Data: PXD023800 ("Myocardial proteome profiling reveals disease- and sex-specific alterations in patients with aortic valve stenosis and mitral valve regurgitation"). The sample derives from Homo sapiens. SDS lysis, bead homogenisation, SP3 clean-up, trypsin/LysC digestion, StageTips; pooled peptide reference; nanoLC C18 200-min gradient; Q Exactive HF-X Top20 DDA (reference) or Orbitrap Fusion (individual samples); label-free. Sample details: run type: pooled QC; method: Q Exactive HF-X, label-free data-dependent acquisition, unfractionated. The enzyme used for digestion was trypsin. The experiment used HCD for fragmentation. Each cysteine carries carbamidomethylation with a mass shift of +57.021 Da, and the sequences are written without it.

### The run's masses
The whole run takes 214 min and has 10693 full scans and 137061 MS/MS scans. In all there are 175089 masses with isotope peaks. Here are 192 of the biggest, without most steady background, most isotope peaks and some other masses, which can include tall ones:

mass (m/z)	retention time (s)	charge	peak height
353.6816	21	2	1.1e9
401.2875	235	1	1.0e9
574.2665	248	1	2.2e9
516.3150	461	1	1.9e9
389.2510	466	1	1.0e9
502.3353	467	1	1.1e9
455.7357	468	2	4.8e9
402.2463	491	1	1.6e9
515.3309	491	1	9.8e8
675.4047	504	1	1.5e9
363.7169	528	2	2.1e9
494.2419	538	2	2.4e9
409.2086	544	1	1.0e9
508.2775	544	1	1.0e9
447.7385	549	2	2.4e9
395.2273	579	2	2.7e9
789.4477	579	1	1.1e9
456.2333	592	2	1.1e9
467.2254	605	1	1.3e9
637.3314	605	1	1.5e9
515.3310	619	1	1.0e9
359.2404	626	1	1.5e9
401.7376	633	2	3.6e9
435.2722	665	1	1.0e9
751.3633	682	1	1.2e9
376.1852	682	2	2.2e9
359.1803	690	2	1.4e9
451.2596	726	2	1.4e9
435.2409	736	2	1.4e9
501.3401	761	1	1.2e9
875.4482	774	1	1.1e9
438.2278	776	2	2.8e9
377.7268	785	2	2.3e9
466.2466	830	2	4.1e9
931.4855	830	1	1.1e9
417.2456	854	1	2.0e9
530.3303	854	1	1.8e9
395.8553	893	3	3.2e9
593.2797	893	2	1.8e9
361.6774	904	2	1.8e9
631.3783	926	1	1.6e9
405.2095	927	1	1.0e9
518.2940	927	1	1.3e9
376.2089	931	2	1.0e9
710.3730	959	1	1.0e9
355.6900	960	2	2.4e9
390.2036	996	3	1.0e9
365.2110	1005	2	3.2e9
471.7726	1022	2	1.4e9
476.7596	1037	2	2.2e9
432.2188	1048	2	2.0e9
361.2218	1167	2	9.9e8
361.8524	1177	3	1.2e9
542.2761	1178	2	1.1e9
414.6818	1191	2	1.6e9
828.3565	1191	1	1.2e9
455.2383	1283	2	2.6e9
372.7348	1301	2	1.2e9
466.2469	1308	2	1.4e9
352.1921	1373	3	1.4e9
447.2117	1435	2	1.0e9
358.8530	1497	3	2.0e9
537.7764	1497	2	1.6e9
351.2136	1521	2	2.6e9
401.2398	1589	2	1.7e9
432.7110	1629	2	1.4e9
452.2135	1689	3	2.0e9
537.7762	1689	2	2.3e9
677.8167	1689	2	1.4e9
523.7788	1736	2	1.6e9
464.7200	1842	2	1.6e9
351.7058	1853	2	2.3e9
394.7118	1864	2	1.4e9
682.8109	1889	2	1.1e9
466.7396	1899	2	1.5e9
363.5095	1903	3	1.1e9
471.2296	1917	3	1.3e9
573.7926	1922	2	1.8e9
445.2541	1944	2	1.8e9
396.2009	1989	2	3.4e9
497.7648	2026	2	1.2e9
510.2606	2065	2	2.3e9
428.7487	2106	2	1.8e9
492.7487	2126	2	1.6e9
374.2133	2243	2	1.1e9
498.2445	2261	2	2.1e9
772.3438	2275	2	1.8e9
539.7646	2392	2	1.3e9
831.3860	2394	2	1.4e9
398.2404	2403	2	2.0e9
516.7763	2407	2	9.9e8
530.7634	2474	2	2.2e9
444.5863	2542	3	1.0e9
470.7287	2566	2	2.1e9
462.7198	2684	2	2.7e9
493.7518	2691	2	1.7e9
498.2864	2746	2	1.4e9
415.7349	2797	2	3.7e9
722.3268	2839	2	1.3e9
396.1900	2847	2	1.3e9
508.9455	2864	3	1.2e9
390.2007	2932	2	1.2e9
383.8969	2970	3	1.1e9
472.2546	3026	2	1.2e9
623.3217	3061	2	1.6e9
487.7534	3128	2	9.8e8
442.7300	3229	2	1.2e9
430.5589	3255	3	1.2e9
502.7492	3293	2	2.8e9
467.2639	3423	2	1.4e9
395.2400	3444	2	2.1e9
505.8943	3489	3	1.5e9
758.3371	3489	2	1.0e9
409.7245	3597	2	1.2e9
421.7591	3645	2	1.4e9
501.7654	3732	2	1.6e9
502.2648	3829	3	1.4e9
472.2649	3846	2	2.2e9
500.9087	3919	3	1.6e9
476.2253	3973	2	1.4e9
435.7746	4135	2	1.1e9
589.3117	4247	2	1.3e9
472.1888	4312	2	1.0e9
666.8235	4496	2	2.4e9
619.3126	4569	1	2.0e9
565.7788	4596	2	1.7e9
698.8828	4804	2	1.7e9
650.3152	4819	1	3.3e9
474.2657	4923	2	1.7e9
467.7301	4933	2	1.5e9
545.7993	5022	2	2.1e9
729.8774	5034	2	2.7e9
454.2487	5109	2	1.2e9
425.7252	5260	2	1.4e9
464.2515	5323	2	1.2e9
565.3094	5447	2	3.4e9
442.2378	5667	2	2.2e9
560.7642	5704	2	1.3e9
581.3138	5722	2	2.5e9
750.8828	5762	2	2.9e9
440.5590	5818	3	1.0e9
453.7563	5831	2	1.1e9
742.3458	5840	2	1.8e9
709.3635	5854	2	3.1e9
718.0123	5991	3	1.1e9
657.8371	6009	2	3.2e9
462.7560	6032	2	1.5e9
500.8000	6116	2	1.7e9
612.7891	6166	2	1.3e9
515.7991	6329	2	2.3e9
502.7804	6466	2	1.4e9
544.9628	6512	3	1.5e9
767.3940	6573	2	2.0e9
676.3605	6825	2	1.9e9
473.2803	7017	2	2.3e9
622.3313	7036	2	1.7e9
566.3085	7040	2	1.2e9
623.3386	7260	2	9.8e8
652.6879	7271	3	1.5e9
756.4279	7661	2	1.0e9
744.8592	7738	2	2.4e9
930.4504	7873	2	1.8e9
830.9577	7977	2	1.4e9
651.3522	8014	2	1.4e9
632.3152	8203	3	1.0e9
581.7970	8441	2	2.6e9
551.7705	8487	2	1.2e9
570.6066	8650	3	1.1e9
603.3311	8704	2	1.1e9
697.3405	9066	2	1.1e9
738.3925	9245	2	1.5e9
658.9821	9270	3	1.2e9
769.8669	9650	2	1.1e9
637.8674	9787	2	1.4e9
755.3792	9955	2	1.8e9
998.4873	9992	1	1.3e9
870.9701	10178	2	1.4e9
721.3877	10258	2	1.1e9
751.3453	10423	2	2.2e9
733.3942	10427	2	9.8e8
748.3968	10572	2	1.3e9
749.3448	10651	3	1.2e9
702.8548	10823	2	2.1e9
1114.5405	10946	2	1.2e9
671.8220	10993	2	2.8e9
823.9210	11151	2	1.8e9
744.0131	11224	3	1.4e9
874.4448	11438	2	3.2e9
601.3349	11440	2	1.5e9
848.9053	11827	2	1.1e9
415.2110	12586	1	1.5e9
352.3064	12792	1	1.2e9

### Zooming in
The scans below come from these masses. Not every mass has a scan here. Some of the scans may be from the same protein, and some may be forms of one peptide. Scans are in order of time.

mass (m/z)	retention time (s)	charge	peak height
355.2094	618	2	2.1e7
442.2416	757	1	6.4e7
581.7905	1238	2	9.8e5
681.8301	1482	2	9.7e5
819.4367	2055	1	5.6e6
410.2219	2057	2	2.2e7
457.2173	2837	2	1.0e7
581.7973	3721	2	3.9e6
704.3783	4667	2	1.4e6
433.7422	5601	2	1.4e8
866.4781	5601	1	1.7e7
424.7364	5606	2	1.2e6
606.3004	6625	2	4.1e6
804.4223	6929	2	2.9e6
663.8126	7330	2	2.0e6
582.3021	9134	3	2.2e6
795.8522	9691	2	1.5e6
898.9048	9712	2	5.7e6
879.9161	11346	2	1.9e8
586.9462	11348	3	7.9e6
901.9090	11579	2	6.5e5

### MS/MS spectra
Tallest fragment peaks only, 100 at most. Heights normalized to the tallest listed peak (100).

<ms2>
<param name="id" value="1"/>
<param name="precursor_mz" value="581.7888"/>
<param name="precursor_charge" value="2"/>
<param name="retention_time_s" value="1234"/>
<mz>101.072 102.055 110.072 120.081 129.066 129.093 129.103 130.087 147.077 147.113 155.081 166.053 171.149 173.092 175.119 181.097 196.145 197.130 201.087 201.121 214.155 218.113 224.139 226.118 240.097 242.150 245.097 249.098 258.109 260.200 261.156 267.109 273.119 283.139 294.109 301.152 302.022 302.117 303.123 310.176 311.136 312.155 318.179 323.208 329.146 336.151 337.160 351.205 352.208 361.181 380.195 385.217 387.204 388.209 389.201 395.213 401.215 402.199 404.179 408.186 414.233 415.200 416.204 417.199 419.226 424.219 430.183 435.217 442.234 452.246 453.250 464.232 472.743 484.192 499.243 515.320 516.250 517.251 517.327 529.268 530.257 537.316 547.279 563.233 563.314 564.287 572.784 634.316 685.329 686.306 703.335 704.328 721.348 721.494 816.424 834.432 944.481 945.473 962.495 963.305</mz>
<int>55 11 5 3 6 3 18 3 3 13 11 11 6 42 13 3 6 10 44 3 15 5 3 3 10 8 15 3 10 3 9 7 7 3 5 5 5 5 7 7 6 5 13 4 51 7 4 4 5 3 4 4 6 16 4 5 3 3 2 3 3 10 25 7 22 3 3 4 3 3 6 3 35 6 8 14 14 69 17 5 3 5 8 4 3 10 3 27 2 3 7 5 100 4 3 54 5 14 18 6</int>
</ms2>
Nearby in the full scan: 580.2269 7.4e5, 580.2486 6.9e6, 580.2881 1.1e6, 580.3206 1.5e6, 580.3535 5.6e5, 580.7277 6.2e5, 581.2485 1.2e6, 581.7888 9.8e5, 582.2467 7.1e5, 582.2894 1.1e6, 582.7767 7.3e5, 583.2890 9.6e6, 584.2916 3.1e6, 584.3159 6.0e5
Best candidate: AEQISSQTGNK
Probability: 0.99
Could also be: nothing close
Fragment matches: y1 +K = 147.113; y2 +N = 261.156; y3 +G = 318.179; y4 +T = 419.226; y5 +Q = 547.279; y6 +S = 634.316; y7 +S = 721.348; y7++ = 361.181; y8 +I = 834.432; y9 +Q = 962.495; b2 +AE = 201.087; b3 +Q = 329.146; b4 +I = 442.234; b5 +S = 529.268; y1-H2O = 129.103; y1-NH3 = 130.087; y4-H2O = 401.215; y4-NH3 = 402.199; y5-NH3 = 530.257; y7-H2O = 703.335; y7-NH3 = 704.328; y8-H2O = 816.424; y9-H2O = 944.481; y9-NH3 = 945.473; y9-H2O++ = 472.743; b3-H2O = 311.136; b4-H2O = 424.219; a2 = 173.092; a3 = 301.152; a4 = 414.233; parent-H2O++ = 572.784; int(QI-CO) = 214.155; int(EQ-H2O) = 240.097; int(QI) = 242.150; int(EQ) = 258.109; int(TGN) = 273.119; int(SSQT) = 404.179; imm(Q) = 101.072; imm(E) = 102.055

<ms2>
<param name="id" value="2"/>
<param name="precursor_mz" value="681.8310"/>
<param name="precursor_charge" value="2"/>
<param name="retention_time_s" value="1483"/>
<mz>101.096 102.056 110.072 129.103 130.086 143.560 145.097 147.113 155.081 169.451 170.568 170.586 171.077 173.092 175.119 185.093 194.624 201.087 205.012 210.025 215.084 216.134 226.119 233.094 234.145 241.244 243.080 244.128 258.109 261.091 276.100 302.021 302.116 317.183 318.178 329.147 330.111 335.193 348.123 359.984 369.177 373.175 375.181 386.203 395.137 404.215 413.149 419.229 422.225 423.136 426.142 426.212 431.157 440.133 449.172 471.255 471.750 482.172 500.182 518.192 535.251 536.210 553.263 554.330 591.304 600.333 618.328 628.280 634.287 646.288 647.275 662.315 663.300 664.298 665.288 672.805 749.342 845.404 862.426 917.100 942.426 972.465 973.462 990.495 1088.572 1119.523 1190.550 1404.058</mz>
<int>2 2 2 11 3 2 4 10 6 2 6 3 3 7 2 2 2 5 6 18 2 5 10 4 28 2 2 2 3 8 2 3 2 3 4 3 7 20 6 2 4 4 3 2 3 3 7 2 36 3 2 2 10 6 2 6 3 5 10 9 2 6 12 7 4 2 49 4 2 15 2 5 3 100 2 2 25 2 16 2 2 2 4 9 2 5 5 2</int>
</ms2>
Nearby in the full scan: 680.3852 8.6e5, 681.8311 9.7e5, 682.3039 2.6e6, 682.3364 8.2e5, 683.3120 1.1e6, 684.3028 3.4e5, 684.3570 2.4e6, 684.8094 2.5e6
Against scan 1, the neutral mass is about 200.08 Da heavier. Shared peaks include scan 1's y1, y3 and y4.
Best candidate: ATAEQISS(+27.99)QTGNK
Probability: 0.80
Could also be: nothing close
Fragment matches: y1 +K = 147.113; y3 +GN = 318.178; y4 +T = 419.229; y6 +S(+27.99)Q = 662.315; y7 +S = 749.342; y7++ = 375.181; y8 +I = 862.426; y9 +Q = 990.495; y10 +E = 1119.523; y11 +A = 1190.550; b2 +AT = 173.092; b3 +A = 244.128; b4 +E = 373.175; y1-H2O = 129.103; y1-NH3 = 130.086; y8-NH3 = 845.404; y9-H2O = 972.465; y9-NH3 = 973.462; b2-H2O = 155.081; b3-H2O = 226.119; a2 = 145.097; a3 = 216.134; int(AEQ) = 329.147; imm(E) = 102.056

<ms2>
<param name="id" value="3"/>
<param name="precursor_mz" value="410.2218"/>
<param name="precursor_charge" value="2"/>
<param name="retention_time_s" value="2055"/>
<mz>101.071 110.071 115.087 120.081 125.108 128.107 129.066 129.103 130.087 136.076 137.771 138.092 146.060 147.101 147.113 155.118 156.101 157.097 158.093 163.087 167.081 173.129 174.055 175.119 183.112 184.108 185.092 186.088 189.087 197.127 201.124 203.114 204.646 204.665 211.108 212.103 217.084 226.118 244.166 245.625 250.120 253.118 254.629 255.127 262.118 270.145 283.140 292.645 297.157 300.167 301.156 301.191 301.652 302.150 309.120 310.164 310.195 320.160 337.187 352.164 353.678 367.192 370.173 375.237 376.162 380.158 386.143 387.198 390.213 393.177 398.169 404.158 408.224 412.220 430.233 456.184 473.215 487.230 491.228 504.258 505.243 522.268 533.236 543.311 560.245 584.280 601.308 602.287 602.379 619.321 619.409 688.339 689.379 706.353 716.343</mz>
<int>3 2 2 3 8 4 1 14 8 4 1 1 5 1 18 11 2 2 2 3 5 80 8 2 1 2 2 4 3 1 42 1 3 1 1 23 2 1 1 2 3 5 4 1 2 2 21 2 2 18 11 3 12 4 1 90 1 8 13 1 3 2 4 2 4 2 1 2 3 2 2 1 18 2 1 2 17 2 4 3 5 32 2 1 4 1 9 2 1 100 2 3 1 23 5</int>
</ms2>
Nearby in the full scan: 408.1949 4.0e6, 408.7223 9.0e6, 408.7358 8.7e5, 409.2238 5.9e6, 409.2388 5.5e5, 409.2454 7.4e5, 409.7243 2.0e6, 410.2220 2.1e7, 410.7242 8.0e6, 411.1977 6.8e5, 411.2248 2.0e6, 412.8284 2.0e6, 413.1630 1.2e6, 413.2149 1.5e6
Best candidate: LSPNAW(+3.99)K
Probability: 0.90
Could also be: nothing close
Fragment matches: y1 +K = 147.113; y2 +W(+3.99) = 337.187; y3 +A = 408.224; y4 +N = 522.268; y5 +P = 619.321; y5++ = 310.164; y6 +S = 706.353; y6++ = 353.678; b2 +LS = 201.124; b4 +PN = 412.220; y1-H2O = 129.103; y1-NH3 = 130.087; y2-NH3 = 320.160; y3-H2O = 390.213; y4-H2O = 504.258; y4-NH3 = 505.243; y5-NH3++ = 301.652; y6-H2O = 688.339; b2-H2O = 183.112; a2 = 173.129; int(SP-CO) = 157.097; int(NA-CO) = 158.093; int(SP-H2O) = 167.081; int(PN-CO) = 184.108; int(SP) = 185.092; int(NA) = 186.088; int(PN) = 212.103; int(AW(+3.99)) = 262.118; int(PNA) = 283.140; int(SPNA) = 370.173; int(NAW(+3.99)) = 376.162; int(PNAW(+3.99)) = 473.215

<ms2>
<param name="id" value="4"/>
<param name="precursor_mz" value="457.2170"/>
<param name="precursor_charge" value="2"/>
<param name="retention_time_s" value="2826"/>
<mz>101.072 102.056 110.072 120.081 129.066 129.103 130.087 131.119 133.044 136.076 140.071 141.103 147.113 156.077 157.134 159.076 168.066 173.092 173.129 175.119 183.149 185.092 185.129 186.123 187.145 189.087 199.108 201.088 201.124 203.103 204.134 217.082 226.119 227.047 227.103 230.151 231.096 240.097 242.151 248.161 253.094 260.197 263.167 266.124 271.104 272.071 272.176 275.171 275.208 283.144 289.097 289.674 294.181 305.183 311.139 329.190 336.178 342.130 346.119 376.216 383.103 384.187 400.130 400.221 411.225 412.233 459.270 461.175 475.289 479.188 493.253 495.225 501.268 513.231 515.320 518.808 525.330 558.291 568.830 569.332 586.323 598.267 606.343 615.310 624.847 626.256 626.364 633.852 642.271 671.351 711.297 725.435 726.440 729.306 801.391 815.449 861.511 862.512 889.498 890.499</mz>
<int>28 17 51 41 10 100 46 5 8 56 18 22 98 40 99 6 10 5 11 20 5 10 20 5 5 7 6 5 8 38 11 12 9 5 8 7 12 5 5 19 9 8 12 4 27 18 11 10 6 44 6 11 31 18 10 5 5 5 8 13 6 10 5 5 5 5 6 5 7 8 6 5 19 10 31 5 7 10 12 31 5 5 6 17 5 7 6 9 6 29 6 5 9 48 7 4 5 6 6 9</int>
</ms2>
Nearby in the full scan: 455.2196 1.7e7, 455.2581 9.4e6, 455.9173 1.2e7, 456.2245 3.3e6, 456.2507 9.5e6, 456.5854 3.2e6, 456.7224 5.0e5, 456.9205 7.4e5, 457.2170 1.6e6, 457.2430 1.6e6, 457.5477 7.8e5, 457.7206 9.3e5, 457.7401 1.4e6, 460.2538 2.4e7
Best candidate: AISEELDH
Probability: 0.95
Could also be: nothing close
Fragment matches: y1 +H = 156.077; y2 +D = 271.104; y3 +L = 384.187; y4 +E = 513.231; y5 +E = 642.271; y6 +S = 729.306; b2 +AI = 185.129; y2-H2O = 253.094; y4-H2O = 495.225; y6-H2O = 711.297; a2 = 157.134; imm(E) = 102.056; imm(H) = 110.072

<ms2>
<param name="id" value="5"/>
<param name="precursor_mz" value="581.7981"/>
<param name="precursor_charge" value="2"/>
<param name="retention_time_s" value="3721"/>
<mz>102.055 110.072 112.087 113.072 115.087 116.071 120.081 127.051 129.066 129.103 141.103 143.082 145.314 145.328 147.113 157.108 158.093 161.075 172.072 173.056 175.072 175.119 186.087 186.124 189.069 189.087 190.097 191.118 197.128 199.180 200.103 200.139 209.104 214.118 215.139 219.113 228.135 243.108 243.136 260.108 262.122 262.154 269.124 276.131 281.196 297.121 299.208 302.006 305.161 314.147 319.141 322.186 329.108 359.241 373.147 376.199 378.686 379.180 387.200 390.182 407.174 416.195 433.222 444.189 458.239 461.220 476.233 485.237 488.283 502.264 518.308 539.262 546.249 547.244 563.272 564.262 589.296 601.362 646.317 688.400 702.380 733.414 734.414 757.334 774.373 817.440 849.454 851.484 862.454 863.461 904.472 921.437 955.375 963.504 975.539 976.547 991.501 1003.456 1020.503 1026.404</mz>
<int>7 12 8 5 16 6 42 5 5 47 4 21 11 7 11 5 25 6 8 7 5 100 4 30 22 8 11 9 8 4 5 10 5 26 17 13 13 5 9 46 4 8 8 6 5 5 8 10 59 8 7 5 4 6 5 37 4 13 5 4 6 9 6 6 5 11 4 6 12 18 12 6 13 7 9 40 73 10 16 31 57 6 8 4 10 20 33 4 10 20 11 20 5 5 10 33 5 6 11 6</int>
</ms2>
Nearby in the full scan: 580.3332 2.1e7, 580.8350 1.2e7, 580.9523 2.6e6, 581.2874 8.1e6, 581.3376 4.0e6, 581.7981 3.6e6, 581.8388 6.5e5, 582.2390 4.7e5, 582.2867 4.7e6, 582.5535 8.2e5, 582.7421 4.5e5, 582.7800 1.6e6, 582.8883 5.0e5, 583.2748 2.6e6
Best candidate: AAGNFISPTER
Probability: 0.99
Could also be: nothing close
Fragment matches: y1 +R = 175.119; y4 +PTE = 502.264; y5 +S = 589.296; y6 +I = 702.380; y7 +F = 849.454; y8 +N = 963.504; y9 +G = 1020.503; b2 +AA = 143.082; b3 +G = 200.103; b4 +N = 314.147; b5 +F = 461.220; y1-H2O = 157.108; y1-NH3 = 158.093; y3-H2O = 387.200; y4-NH3 = 485.237; b4-NH3 = 297.121; b5-NH3 = 444.189; a2 = 115.087; a5 = 433.222; int(AGN) = 243.108; int(GNF) = 319.141; imm(E) = 102.055; imm(R-NH3) = 112.087; imm(F) = 120.081

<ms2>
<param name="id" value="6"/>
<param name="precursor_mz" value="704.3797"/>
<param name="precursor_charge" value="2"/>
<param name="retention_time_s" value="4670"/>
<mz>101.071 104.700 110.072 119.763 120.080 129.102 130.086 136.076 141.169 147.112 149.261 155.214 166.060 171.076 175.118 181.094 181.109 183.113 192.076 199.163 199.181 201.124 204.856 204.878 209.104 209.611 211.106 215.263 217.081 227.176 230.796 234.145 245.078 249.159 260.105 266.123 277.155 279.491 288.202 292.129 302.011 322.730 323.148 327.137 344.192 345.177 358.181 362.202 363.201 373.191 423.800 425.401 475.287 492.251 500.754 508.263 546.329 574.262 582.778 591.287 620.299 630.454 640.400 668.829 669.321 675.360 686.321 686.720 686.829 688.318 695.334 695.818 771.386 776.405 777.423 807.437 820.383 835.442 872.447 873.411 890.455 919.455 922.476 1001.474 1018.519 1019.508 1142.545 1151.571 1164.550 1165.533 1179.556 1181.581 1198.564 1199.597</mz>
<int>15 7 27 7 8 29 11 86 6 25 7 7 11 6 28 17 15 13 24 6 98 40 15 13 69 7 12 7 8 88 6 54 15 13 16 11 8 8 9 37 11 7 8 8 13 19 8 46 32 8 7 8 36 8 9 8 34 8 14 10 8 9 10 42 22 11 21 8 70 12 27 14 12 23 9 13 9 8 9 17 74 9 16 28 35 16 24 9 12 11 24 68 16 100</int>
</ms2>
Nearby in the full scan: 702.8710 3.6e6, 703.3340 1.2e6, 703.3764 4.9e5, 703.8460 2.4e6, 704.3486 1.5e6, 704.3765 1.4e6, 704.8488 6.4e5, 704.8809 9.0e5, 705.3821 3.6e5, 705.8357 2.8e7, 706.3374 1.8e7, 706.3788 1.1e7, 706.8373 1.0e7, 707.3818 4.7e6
Best candidate: ILYQNTEALQSK
Probability: 0.99
Could also be: nothing close
Fragment matches: y1 +K = 147.112; y2 +S = 234.145; y3 +Q = 362.202; y4 +L = 475.287; y5 +A = 546.329; y6 +E = 675.360; y7 +T = 776.405; y8 +N = 890.455; y9 +Q = 1018.519; y10 +Y = 1181.581; y10++ = 591.287; b2 +IL = 227.176; y1-H2O = 129.102; y1-NH3 = 130.086; y3-H2O = 344.192; y3-NH3 = 345.177; y8-H2O = 872.447; y9-NH3 = 1001.474; y9-H2O++ = 500.754; y10-NH3 = 1164.550; y10-NH3++ = 582.778; a2 = 199.181; int(LY-CO) = 249.159; int(LY) = 277.155; int(YQ) = 292.129; imm(Q) = 101.071; imm(Y) = 136.076

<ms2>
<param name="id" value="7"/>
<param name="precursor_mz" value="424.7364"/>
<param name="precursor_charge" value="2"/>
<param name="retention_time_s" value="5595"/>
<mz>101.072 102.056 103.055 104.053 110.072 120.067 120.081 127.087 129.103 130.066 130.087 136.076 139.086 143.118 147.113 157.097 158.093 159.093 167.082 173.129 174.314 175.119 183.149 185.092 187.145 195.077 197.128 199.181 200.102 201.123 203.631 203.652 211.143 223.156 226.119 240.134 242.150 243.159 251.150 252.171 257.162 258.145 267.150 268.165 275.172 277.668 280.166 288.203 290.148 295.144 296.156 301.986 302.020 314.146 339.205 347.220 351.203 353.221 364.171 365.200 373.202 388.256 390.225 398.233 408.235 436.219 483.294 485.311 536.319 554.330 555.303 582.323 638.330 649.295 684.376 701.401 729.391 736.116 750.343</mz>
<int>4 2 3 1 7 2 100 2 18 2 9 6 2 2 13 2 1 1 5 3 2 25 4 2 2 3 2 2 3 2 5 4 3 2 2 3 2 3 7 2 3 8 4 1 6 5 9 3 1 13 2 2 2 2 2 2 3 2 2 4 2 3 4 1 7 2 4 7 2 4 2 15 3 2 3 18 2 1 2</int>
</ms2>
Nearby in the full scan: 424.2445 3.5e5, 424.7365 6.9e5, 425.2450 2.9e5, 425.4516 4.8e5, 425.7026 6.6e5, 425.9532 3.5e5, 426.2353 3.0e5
Best candidate: FFS(-18.01)PLQK
Probability: 0.90
Could also be: nothing close
Fragment matches: y1 +K = 147.113; y2 +Q = 275.172; y3 +L = 388.256; y4 +P = 485.311; y4++ = 243.159; y5 +S(-18.01) = 554.330; y5++ = 277.668; y6 +F = 701.401; y6++ = 351.203; b2 +FF = 295.144; b3 +S(-18.01) = 364.171; y1-H2O = 129.103; y1-NH3 = 130.087; y2-H2O = 257.162; y2-NH3 = 258.145; y5-H2O = 536.319; y6-NH3 = 684.376; a2 = 267.150; int(S(-18.01)P-CO) = 139.086; int(S(-18.01)P) = 167.082; int(PL-CO) = 183.149; int(PL) = 211.143; int(LQ) = 242.150; int(S(-18.01)PL) = 280.166; int(PLQ) = 339.205; imm(Q) = 101.072; imm(F) = 120.081

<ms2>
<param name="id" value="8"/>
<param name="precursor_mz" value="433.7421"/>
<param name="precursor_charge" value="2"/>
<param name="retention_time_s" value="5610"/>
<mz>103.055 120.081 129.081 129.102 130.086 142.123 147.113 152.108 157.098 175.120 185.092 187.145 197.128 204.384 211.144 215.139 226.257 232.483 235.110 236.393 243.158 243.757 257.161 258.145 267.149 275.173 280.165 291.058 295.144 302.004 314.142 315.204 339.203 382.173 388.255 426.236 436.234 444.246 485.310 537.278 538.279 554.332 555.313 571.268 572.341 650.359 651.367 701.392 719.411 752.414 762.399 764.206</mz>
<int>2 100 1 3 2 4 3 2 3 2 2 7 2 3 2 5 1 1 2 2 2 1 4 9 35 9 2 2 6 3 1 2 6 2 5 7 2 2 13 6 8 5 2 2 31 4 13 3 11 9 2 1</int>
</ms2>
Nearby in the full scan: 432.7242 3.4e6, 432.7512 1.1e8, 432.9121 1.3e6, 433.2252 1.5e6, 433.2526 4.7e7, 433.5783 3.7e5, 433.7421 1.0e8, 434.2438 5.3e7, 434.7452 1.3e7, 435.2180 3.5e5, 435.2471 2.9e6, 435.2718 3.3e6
Compared with scan 7, this peptide measures about 18.01 Da heavier. Recurring here: that scan's b2, y1, y2, y3, y4 and y4++. Shifted by that mass: that scan's b3 to 382.173, y5 to 572.341, y6 to 719.411.
Best candidate: FFSPLQK
Probability: 0.99
Could also be: nothing close
Fragment matches: y1 +K = 147.113; y2 +Q = 275.173; y3 +L = 388.255; y4 +P = 485.310; y4++ = 243.158; y5 +S = 572.341; y6 +F = 719.411; b2 +FF = 295.144; b3 +S = 382.173; y1-H2O = 129.102; y1-NH3 = 130.086; y2-H2O = 257.161; y2-NH3 = 258.145; y5-H2O = 554.332; y5-NH3 = 555.313; a2 = 267.149; int(SP-CO) = 157.098; int(SP) = 185.092; int(PL) = 211.144; int(FS) = 235.110; int(PLQ) = 339.203; int(SPLQ) = 426.236; imm(F) = 120.081

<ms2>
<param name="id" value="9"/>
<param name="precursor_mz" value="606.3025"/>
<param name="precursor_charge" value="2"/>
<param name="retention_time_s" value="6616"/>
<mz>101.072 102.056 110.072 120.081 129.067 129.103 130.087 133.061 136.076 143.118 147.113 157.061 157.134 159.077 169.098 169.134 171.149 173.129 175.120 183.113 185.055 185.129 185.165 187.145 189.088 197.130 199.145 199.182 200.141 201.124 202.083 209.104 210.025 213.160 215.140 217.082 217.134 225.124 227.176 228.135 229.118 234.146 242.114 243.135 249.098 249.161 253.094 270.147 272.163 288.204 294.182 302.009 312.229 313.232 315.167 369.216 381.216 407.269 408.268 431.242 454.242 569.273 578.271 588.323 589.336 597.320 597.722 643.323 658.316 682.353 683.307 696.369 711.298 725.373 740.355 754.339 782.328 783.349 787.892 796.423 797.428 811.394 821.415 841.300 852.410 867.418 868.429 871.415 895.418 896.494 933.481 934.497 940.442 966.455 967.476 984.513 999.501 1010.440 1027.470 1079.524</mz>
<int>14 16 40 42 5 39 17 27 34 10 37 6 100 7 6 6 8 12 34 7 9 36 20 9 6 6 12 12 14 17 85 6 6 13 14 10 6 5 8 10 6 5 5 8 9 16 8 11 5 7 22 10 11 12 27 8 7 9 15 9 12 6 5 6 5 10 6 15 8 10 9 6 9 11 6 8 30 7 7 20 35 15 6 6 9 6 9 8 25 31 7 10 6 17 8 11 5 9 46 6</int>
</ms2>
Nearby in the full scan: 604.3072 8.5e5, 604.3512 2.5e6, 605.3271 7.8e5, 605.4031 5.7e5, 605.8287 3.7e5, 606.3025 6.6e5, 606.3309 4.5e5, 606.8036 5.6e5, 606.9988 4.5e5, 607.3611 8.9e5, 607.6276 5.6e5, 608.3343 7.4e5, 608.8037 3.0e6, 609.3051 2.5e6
Compared with scan 4, this peptide measures about 298.17 Da heavier. The peaks in common include scan 4's b2. Moved by the same mass: that scan's y1 to 454.242 (y4 here), y2 to 569.273 (y5 here), y3 to 682.353 (y6 here), y4 to 811.394 (y7 here), y5 to 940.442 (y8 here).
Best candidate: AISEELDHALN
Probability: 0.99
Could also be: nothing close
Fragment matches: y1 +N = 133.061; y4 +HAL = 454.242; y5 +D = 569.273; y6 +L = 682.353; y7 +E = 811.394; y8 +E = 940.442; y9 +S = 1027.470; b2 +AI = 185.129; b3 +S = 272.163; b6 +EEL = 643.323; b8 +DH = 895.418; b9 +A = 966.455; y2-H2O = 228.135; y2-NH3 = 229.118; y9-NH3 = 1010.440; b7-H2O = 740.355; a2 = 157.134; a8 = 867.418; imm(E) = 102.056; imm(H) = 110.072

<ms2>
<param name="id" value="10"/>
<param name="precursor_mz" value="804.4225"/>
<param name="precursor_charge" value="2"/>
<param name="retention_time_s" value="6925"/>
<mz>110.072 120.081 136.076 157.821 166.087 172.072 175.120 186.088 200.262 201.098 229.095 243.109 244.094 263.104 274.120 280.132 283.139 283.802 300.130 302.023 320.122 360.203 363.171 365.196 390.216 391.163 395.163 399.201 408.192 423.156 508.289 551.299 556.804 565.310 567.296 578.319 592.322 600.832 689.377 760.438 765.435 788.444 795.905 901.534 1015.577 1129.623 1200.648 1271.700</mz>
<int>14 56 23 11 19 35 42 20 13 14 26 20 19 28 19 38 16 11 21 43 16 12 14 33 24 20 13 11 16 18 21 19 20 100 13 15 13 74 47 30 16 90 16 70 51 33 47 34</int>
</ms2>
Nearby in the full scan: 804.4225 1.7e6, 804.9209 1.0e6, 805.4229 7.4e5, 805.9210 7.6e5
Best candidate: VAGHPNIVINNAAGNF
Probability: 0.99
Could also be: nothing close
Fragment matches: y1 +F = 166.087; y2 +N = 280.132; y4 +AG = 408.192; b4 = 365.196; b7 +PNI = 689.377; b8 +V = 788.444; b9 +I = 901.534; b10 +N = 1015.577; b10++ = 508.289; b11 +N = 1129.623; b11++ = 565.310; b12 +A = 1200.648; b12++ = 600.832; b13 +A = 1271.700; y2-NH3 = 263.104; y3-NH3 = 320.122; y4-NH3 = 391.163; b11-NH3++ = 556.804; b12-NH3++ = 592.322; parent-NH3++ = 795.905; int(GN) = 172.072; int(NA) = 186.088; int(NN-CO) = 201.098; int(NN) = 229.095; int(AGN) = 243.109; int(NNA) = 300.130; imm(H) = 110.072; imm(F) = 120.081

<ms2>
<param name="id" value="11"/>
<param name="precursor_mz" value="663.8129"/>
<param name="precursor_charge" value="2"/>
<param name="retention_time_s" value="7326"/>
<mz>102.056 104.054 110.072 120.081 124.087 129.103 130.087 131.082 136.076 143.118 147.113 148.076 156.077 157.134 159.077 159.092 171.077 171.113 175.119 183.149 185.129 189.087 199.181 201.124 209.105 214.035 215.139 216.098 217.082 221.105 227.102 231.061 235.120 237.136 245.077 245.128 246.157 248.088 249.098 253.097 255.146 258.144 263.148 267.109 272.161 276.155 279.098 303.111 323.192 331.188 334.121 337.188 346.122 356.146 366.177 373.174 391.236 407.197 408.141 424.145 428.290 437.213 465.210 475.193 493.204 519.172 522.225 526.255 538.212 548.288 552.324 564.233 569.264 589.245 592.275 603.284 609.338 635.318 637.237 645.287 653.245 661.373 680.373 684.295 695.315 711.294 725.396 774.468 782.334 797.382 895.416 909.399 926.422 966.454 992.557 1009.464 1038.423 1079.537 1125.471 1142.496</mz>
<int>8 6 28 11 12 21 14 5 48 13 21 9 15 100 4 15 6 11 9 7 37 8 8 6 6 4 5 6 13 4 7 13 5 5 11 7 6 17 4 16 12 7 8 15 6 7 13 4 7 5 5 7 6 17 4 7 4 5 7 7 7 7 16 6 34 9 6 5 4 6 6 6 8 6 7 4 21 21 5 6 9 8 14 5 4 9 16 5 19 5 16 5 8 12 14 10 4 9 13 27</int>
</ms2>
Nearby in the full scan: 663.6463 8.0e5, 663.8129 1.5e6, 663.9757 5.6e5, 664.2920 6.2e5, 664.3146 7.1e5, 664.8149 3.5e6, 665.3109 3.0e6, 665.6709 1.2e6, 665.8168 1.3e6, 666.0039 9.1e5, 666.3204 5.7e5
Compared with scan 9, the neutral mass is about 115.02 Da heavier. Recurring here: that scan's b2, b3, b8 and b9. Shifted by that mass: scan 9's y1 to 248.088 (y2 here), y4 to 569.264 (y5 here), y5 to 684.295 (y6 here), y6 to 797.382 (y7 here), y7 to 926.422 (y8 here).
Best candidate: AISEELDHALND
Probability: 0.99
Could also be: nothing close
Fragment matches: y2 +ND = 248.088; y5 +HAL = 569.264; y6 +D = 684.295; y7 +L = 797.382; y8 +E = 926.422; y10 +SE = 1142.496; b2 +AI = 185.129; b3 +S = 272.161; b8 = 895.416; b9 +A = 966.454; b10 +L = 1079.537; y2-NH3 = 231.061; y8-NH3 = 909.399; y10-NH3 = 1125.471; a2 = 157.134; int(LDH) = 366.177; int(LDHA) = 437.213; imm(E) = 102.056; imm(H) = 110.072

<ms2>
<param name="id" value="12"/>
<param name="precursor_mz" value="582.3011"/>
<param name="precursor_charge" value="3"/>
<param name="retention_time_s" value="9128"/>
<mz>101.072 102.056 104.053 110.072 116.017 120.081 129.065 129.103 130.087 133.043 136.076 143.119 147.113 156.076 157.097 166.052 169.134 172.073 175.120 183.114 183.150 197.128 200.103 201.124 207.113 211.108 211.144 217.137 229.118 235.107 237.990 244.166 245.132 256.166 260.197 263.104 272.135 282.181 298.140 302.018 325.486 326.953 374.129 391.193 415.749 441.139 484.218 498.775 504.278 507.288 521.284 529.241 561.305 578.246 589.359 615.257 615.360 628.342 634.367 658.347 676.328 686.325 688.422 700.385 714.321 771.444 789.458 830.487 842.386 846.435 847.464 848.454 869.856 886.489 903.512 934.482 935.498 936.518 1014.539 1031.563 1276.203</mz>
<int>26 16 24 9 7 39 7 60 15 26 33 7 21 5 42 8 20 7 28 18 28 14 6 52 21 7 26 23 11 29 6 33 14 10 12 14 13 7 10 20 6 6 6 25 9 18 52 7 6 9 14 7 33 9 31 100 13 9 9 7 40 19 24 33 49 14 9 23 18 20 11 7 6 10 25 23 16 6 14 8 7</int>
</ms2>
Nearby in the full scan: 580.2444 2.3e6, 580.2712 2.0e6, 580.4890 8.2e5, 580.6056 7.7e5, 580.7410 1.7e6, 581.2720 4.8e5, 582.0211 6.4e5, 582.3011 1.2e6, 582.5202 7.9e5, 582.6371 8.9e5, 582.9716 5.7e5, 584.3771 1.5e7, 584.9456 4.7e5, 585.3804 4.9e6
Best candidate: RDPDMVQNTVSELIK
Probability: 0.99
Could also be: nothing close
Fragment matches: y1 +K = 147.113; y2 +I = 260.197; y5 +SEL = 589.359; y6 +V = 688.422; y7 +T = 789.458; y8 +N = 903.512; y9 +Q = 1031.563; b2 +RD = 272.135; b4 +PD = 484.218; b5 +M = 615.257; b6 +V = 714.321; b7 +Q = 842.386; b9++ +NT = 529.241; y1-H2O = 129.103; y1-NH3 = 130.087; y8-NH3 = 886.489; y9-NH3 = 1014.539; y9-H2O++ = 507.288; a6 = 686.325; imm(Q) = 101.072; imm(E) = 102.056; imm(M) = 104.053

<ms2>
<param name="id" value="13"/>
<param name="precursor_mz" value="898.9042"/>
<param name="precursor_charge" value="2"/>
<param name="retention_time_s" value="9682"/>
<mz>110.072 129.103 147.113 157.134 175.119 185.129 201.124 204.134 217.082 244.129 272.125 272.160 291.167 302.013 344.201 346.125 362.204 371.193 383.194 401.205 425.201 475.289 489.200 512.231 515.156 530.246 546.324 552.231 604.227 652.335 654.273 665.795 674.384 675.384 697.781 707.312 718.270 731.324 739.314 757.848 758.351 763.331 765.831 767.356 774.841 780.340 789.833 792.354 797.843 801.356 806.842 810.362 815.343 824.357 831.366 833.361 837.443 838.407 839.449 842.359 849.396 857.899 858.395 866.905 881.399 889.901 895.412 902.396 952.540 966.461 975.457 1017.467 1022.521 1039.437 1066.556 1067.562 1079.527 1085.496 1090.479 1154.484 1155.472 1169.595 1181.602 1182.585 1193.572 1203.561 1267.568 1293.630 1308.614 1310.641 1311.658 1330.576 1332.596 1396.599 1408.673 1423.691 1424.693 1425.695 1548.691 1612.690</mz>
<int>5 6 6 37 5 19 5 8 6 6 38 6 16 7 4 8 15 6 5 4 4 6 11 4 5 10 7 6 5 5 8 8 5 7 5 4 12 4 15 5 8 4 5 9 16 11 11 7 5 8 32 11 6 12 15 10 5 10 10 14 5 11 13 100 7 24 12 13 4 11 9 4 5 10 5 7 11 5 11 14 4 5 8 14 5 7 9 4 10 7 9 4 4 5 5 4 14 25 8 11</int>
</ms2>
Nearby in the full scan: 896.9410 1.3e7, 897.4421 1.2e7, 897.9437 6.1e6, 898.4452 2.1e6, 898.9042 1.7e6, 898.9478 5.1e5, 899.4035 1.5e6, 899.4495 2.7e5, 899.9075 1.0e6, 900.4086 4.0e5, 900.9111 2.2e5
Relative to scan 11, the neutral mass is about 470.18 Da heavier. Recurring here: that scan's b2, b3, b8, b9 and b10. Moved by the same mass: that scan's y2 to 718.270 (y6 here), y5 to 1039.437 (y9 here), y6 to 1154.484 (y10 here), y7 to 1267.568 (y11 here), y8 to 1396.599 (y12 here).
Best candidate: AISEELDHALNDM(+15.99)TSI plus a sodium ion in place of a proton (+21.982 Da), site not determined
Probability: 0.90
Could also be: nothing close
Fragment matches: y5 = 604.227; y6 +N = 718.270; y7 +L = 831.366; y8 +A = 902.396; y9 +H = 1039.437; y10 +D = 1154.484; y11 +L = 1267.568; y12 +E = 1396.599; y13++ +E = 763.331; y14 +S = 1612.690; y14++ = 806.842; b2 +AI = 185.129; b3 +S = 272.160; b4 +E = 401.205; b5 +E = 530.246; b7 +LD = 758.351; b8 +H = 895.412; b9 +A = 966.461; b10 +L = 1079.527; b11 +N = 1193.572; b12 +D(+21.98) = 1330.576; b12++ = 665.795; b13++ +M(+15.99) = 739.314; b14++ +T = 789.833; b15++ +S = 833.361; y2-H2O = 201.124; y6-CH4SO = 654.273; y7-CH4SO = 767.356; y9-CH4SO = 975.457; y10-CH4SO = 1090.479; y11-CH4SO = 1203.561; y12-CH4SO = 1332.596; y13-CH4SO++ = 731.324; y14-CH4SO++ = 774.841; y14-H2O++ = 797.843; b4-H2O = 383.194; b5-H2O = 512.231; b15-H2O++ = 824.357; a2 = 157.134; parent-CH4SO++ = 866.905; parent-H2O++ = 889.901; int(SEE) = 346.125; imm(H) = 110.072

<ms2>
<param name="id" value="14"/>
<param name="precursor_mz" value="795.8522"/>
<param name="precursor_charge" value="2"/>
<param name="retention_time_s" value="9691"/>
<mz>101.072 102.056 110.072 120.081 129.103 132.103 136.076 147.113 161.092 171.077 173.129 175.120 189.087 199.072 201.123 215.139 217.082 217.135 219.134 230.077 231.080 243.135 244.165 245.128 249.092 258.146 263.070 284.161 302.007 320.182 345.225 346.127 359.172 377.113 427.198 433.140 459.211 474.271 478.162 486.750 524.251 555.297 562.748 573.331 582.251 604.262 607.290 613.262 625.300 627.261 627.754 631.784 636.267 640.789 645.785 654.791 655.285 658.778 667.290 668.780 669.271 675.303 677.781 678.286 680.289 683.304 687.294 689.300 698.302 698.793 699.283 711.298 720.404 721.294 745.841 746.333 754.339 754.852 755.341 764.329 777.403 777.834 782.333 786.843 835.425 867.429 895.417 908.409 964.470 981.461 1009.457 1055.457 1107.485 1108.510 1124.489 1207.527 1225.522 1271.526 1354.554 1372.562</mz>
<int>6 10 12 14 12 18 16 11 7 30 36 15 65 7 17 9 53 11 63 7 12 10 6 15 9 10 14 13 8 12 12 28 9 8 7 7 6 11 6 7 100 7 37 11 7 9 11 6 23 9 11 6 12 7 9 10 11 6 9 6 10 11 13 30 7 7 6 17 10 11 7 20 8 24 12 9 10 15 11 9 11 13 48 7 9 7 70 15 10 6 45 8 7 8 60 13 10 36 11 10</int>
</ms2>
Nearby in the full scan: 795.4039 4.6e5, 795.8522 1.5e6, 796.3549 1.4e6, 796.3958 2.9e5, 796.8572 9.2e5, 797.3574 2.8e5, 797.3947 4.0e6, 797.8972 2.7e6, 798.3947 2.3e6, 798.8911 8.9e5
Relative to scan 13, the neutral mass is about 206.10 Da lighter. Moved by the same mass, divided by the ion's charge: scan 13's b12 to 1124.489 (b10 here), b12++ to 562.748 (b10++ here), b13++ to 636.267 (b11++ here).
Best candidate: SEELDHALNDM(+15.99)TSI
Probability: 0.99
Could also be: nothing close
Fragment matches: y1 +I = 132.103; y2 +S = 219.134; y3 +T = 320.182; y5 +DM(+15.99) = 582.251; b2 +SE = 217.082; b3 +E = 346.127; b4 +L = 459.211; b6 +DH = 711.298; b7 +A = 782.333; b8 +L = 895.417; b9 +N = 1009.457; b10 +D = 1124.489; b10++ = 562.748; b11 +M(+15.99) = 1271.526; b11++ = 636.267; b12 +T = 1372.562; y2-H2O = 201.123; y6-H2O = 678.286; b2-H2O = 199.072; b7-H2O = 764.329; b11-CH4SO = 1207.527; b11-H2O++ = 627.261; b11-NH3++ = 627.754; b12-H2O = 1354.554; b12-H2O++ = 677.781; b13-H2O++ = 721.294; a2 = 189.087; a6 = 683.304; a7 = 754.339; a8 = 867.429; a9 = 981.461; parent-H2O++ = 786.843; int(EL-CO) = 215.139; int(ND) = 230.077; int(M(+15.99)T-H2O) = 231.080; int(EL) = 243.135; int(M(+15.99)T) = 249.092; int(DM(+15.99)) = 263.070; int(NDM(+15.99)) = 377.113; int(NDM(+15.99)T) = 478.162; imm(E) = 102.056; imm(H) = 110.072

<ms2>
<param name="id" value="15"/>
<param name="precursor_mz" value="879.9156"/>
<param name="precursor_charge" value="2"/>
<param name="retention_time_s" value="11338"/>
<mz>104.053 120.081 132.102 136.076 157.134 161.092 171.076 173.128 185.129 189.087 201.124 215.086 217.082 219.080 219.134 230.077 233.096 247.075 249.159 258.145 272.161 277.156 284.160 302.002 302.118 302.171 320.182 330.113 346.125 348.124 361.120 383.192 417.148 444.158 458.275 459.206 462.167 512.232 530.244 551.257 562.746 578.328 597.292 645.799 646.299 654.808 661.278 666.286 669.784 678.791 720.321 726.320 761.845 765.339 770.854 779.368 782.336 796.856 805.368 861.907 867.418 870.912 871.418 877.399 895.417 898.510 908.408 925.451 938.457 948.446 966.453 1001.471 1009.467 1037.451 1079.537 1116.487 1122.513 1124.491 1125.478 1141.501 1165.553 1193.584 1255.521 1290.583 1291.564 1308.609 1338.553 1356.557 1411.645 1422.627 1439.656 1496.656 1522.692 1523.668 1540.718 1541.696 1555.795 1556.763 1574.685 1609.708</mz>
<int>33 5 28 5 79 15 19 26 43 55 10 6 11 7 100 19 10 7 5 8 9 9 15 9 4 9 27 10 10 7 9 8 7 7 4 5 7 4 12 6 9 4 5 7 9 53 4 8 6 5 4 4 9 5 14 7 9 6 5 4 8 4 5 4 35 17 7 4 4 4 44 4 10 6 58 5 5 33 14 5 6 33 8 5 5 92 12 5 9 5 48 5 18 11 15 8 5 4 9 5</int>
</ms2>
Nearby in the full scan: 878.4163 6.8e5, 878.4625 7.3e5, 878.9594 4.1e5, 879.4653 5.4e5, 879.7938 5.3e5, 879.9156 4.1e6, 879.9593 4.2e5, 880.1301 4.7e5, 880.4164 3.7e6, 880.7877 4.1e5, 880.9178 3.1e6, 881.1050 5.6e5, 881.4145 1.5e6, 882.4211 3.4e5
Compared with scan 11, the neutral mass is about 432.21 Da heavier. The peaks in common include scan 11's b2, b3, b8, b9 and b10. Moved by the same mass: scan 11's y5 to 1001.471 (y9 here), y6 to 1116.487 (y10 here), y10 to 1574.685 (y14 here).
Best candidate: AISEELDHALNDMTSI
Probability: 0.99
Could also be: nothing close
Fragment matches: y1 +I = 132.102; y2 +S = 219.134; y3 +T = 320.182; y9 = 1001.471; y10 +D = 1116.487; y14 = 1574.685; b2 +AI = 185.129; b3 +S = 272.161; b5 +EE = 530.244; b8 +LDH = 895.417; b9 +A = 966.453; b10 +L = 1079.537; b11 +N = 1193.584; b11++ = 597.292; b12 +D = 1308.609; b12++ = 654.808; b13 +M = 1439.656; b13++ = 720.321; b14++ +T = 770.854; y2-H2O = 201.124; y3-H2O = 302.171; b4-H2O = 383.192; b5-H2O = 512.232; b8-H2O = 877.399; b9-H2O = 948.446; b12-H2O = 1290.583; b12-NH3 = 1291.564; b12-H2O++ = 645.799; b12-NH3++ = 646.299; b13-NH3 = 1422.627; b14-H2O = 1522.692; b14-NH3 = 1523.668; b14-H2O++ = 761.845; b15-H2O = 1609.708; b15-H2O++ = 805.368; a2 = 157.134; a8 = 867.418; a9 = 938.457; a13 = 1411.645; parent-H2O++ = 870.912; int(TS-CO) = 161.092; int(TS-H2O) = 171.076; int(TS) = 189.087; int(MT-H2O) = 215.086; int(SE) = 217.082; int(DM-CO) = 219.080; int(ND) = 230.077; int(MT) = 233.096; int(DM) = 247.075; int(DMT-H2O) = 330.113; int(SEE) = 346.125; int(DMT) = 348.124; int(NDM) = 361.120; int(ISEE) = 459.206; int(NDMT) = 462.167; imm(M) = 104.053; parent-H2O++ M+1 = 871.418

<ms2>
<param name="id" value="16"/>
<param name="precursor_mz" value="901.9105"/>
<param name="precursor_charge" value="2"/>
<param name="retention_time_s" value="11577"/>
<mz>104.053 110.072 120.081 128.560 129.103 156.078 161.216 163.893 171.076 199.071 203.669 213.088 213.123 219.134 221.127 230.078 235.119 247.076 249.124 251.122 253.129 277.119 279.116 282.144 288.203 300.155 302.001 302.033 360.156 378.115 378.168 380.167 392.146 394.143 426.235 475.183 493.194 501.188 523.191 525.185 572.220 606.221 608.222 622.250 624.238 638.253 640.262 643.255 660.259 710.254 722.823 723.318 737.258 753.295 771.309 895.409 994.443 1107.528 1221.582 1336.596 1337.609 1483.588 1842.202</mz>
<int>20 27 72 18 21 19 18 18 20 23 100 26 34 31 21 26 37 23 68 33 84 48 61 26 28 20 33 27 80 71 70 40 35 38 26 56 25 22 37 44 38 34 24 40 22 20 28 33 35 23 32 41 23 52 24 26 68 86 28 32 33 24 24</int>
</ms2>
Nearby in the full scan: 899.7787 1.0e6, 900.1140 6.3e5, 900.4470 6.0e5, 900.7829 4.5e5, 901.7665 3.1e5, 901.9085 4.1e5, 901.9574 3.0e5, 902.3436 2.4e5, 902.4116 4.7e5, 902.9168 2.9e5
Best candidate: (+27.99)-AISEELDHALNDM(+15.99)TSI
Probability: 0.30
Could also be: nothing close
Fragment matches: y2 +SI = 219.134; b2 +(+27.99)-AI = 213.123; b3 +S = 300.155; b9 = 994.443; b10 +L = 1107.528; b11 +N = 1221.582; b12 +D = 1336.596; b3-H2O = 282.144; imm(M) = 104.053; imm(H) = 110.072; b12 M+1 = 1337.609

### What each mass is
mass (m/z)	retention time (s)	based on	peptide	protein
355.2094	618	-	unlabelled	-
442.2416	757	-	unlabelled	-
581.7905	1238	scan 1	AEQISSQTGNK	DECR1
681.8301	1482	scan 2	ATAEQISS(+27.99)QTGNK (uncertain)	DECR1, if the peptide is right
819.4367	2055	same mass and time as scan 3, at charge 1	LSPNAW(+3.99)K	DECR1
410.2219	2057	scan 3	LSPNAW(+3.99)K	DECR1
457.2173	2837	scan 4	AISEELDH	TPM1 (or a close relative)
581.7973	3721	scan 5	AAGNFISPTER	DECR1
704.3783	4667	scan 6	ILYQNTEALQSK	DECR1
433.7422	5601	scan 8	FFSPLQK	DECR1
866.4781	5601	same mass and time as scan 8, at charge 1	FFSPLQK	DECR1
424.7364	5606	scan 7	FFS(-18.01)PLQK	DECR1
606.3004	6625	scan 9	AISEELDHALN	TPM1 (or a close relative)
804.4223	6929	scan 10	VAGHPNIVINNAAGNF	DECR1
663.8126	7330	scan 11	AISEELDHALND	TPM1 (or a close relative)
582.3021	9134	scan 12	RDPDMVQNTVSELIK	DECR1
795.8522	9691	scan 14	SEELDHALNDM(+15.99)TSI	TPM1 (or a close relative)
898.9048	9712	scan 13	AISEELDHALNDM(+15.99)TSI with a sodium ion in place of a proton (+21.982 Da); the site is not settled	TPM1 (or a close relative)
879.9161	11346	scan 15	AISEELDHALNDMTSI	TPM1 (or a close relative)
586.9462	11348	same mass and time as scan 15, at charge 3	AISEELDHALNDMTSI	TPM1 (or a close relative)
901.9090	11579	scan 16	(+27.99)-AISEELDHALNDM(+15.99)TSI (only a guess)	TPM1 (or a close relative), if the peptide is right

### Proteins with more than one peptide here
- Scans 1, 3, 5, 6, 7, 8, 10 and 12: 7 peptides of 2,4-dienoyl-CoA reductase [(3E)-enoyl-CoA-producing], mitochondrial (DECR1, Q16698). These scans cover residues 31-49, 100-110 and 119-162 of its 335 residues. Scan 2 may belong here too.
- Scans 4, 9, 11, 13, 14 and 15: 5 peptides of Tropomyosin alpha-1 chain (TPM1, P09493). These scans cover residues 269-284 of its 284 residues. Each could also come from a close relative. Scan 16 may belong here too.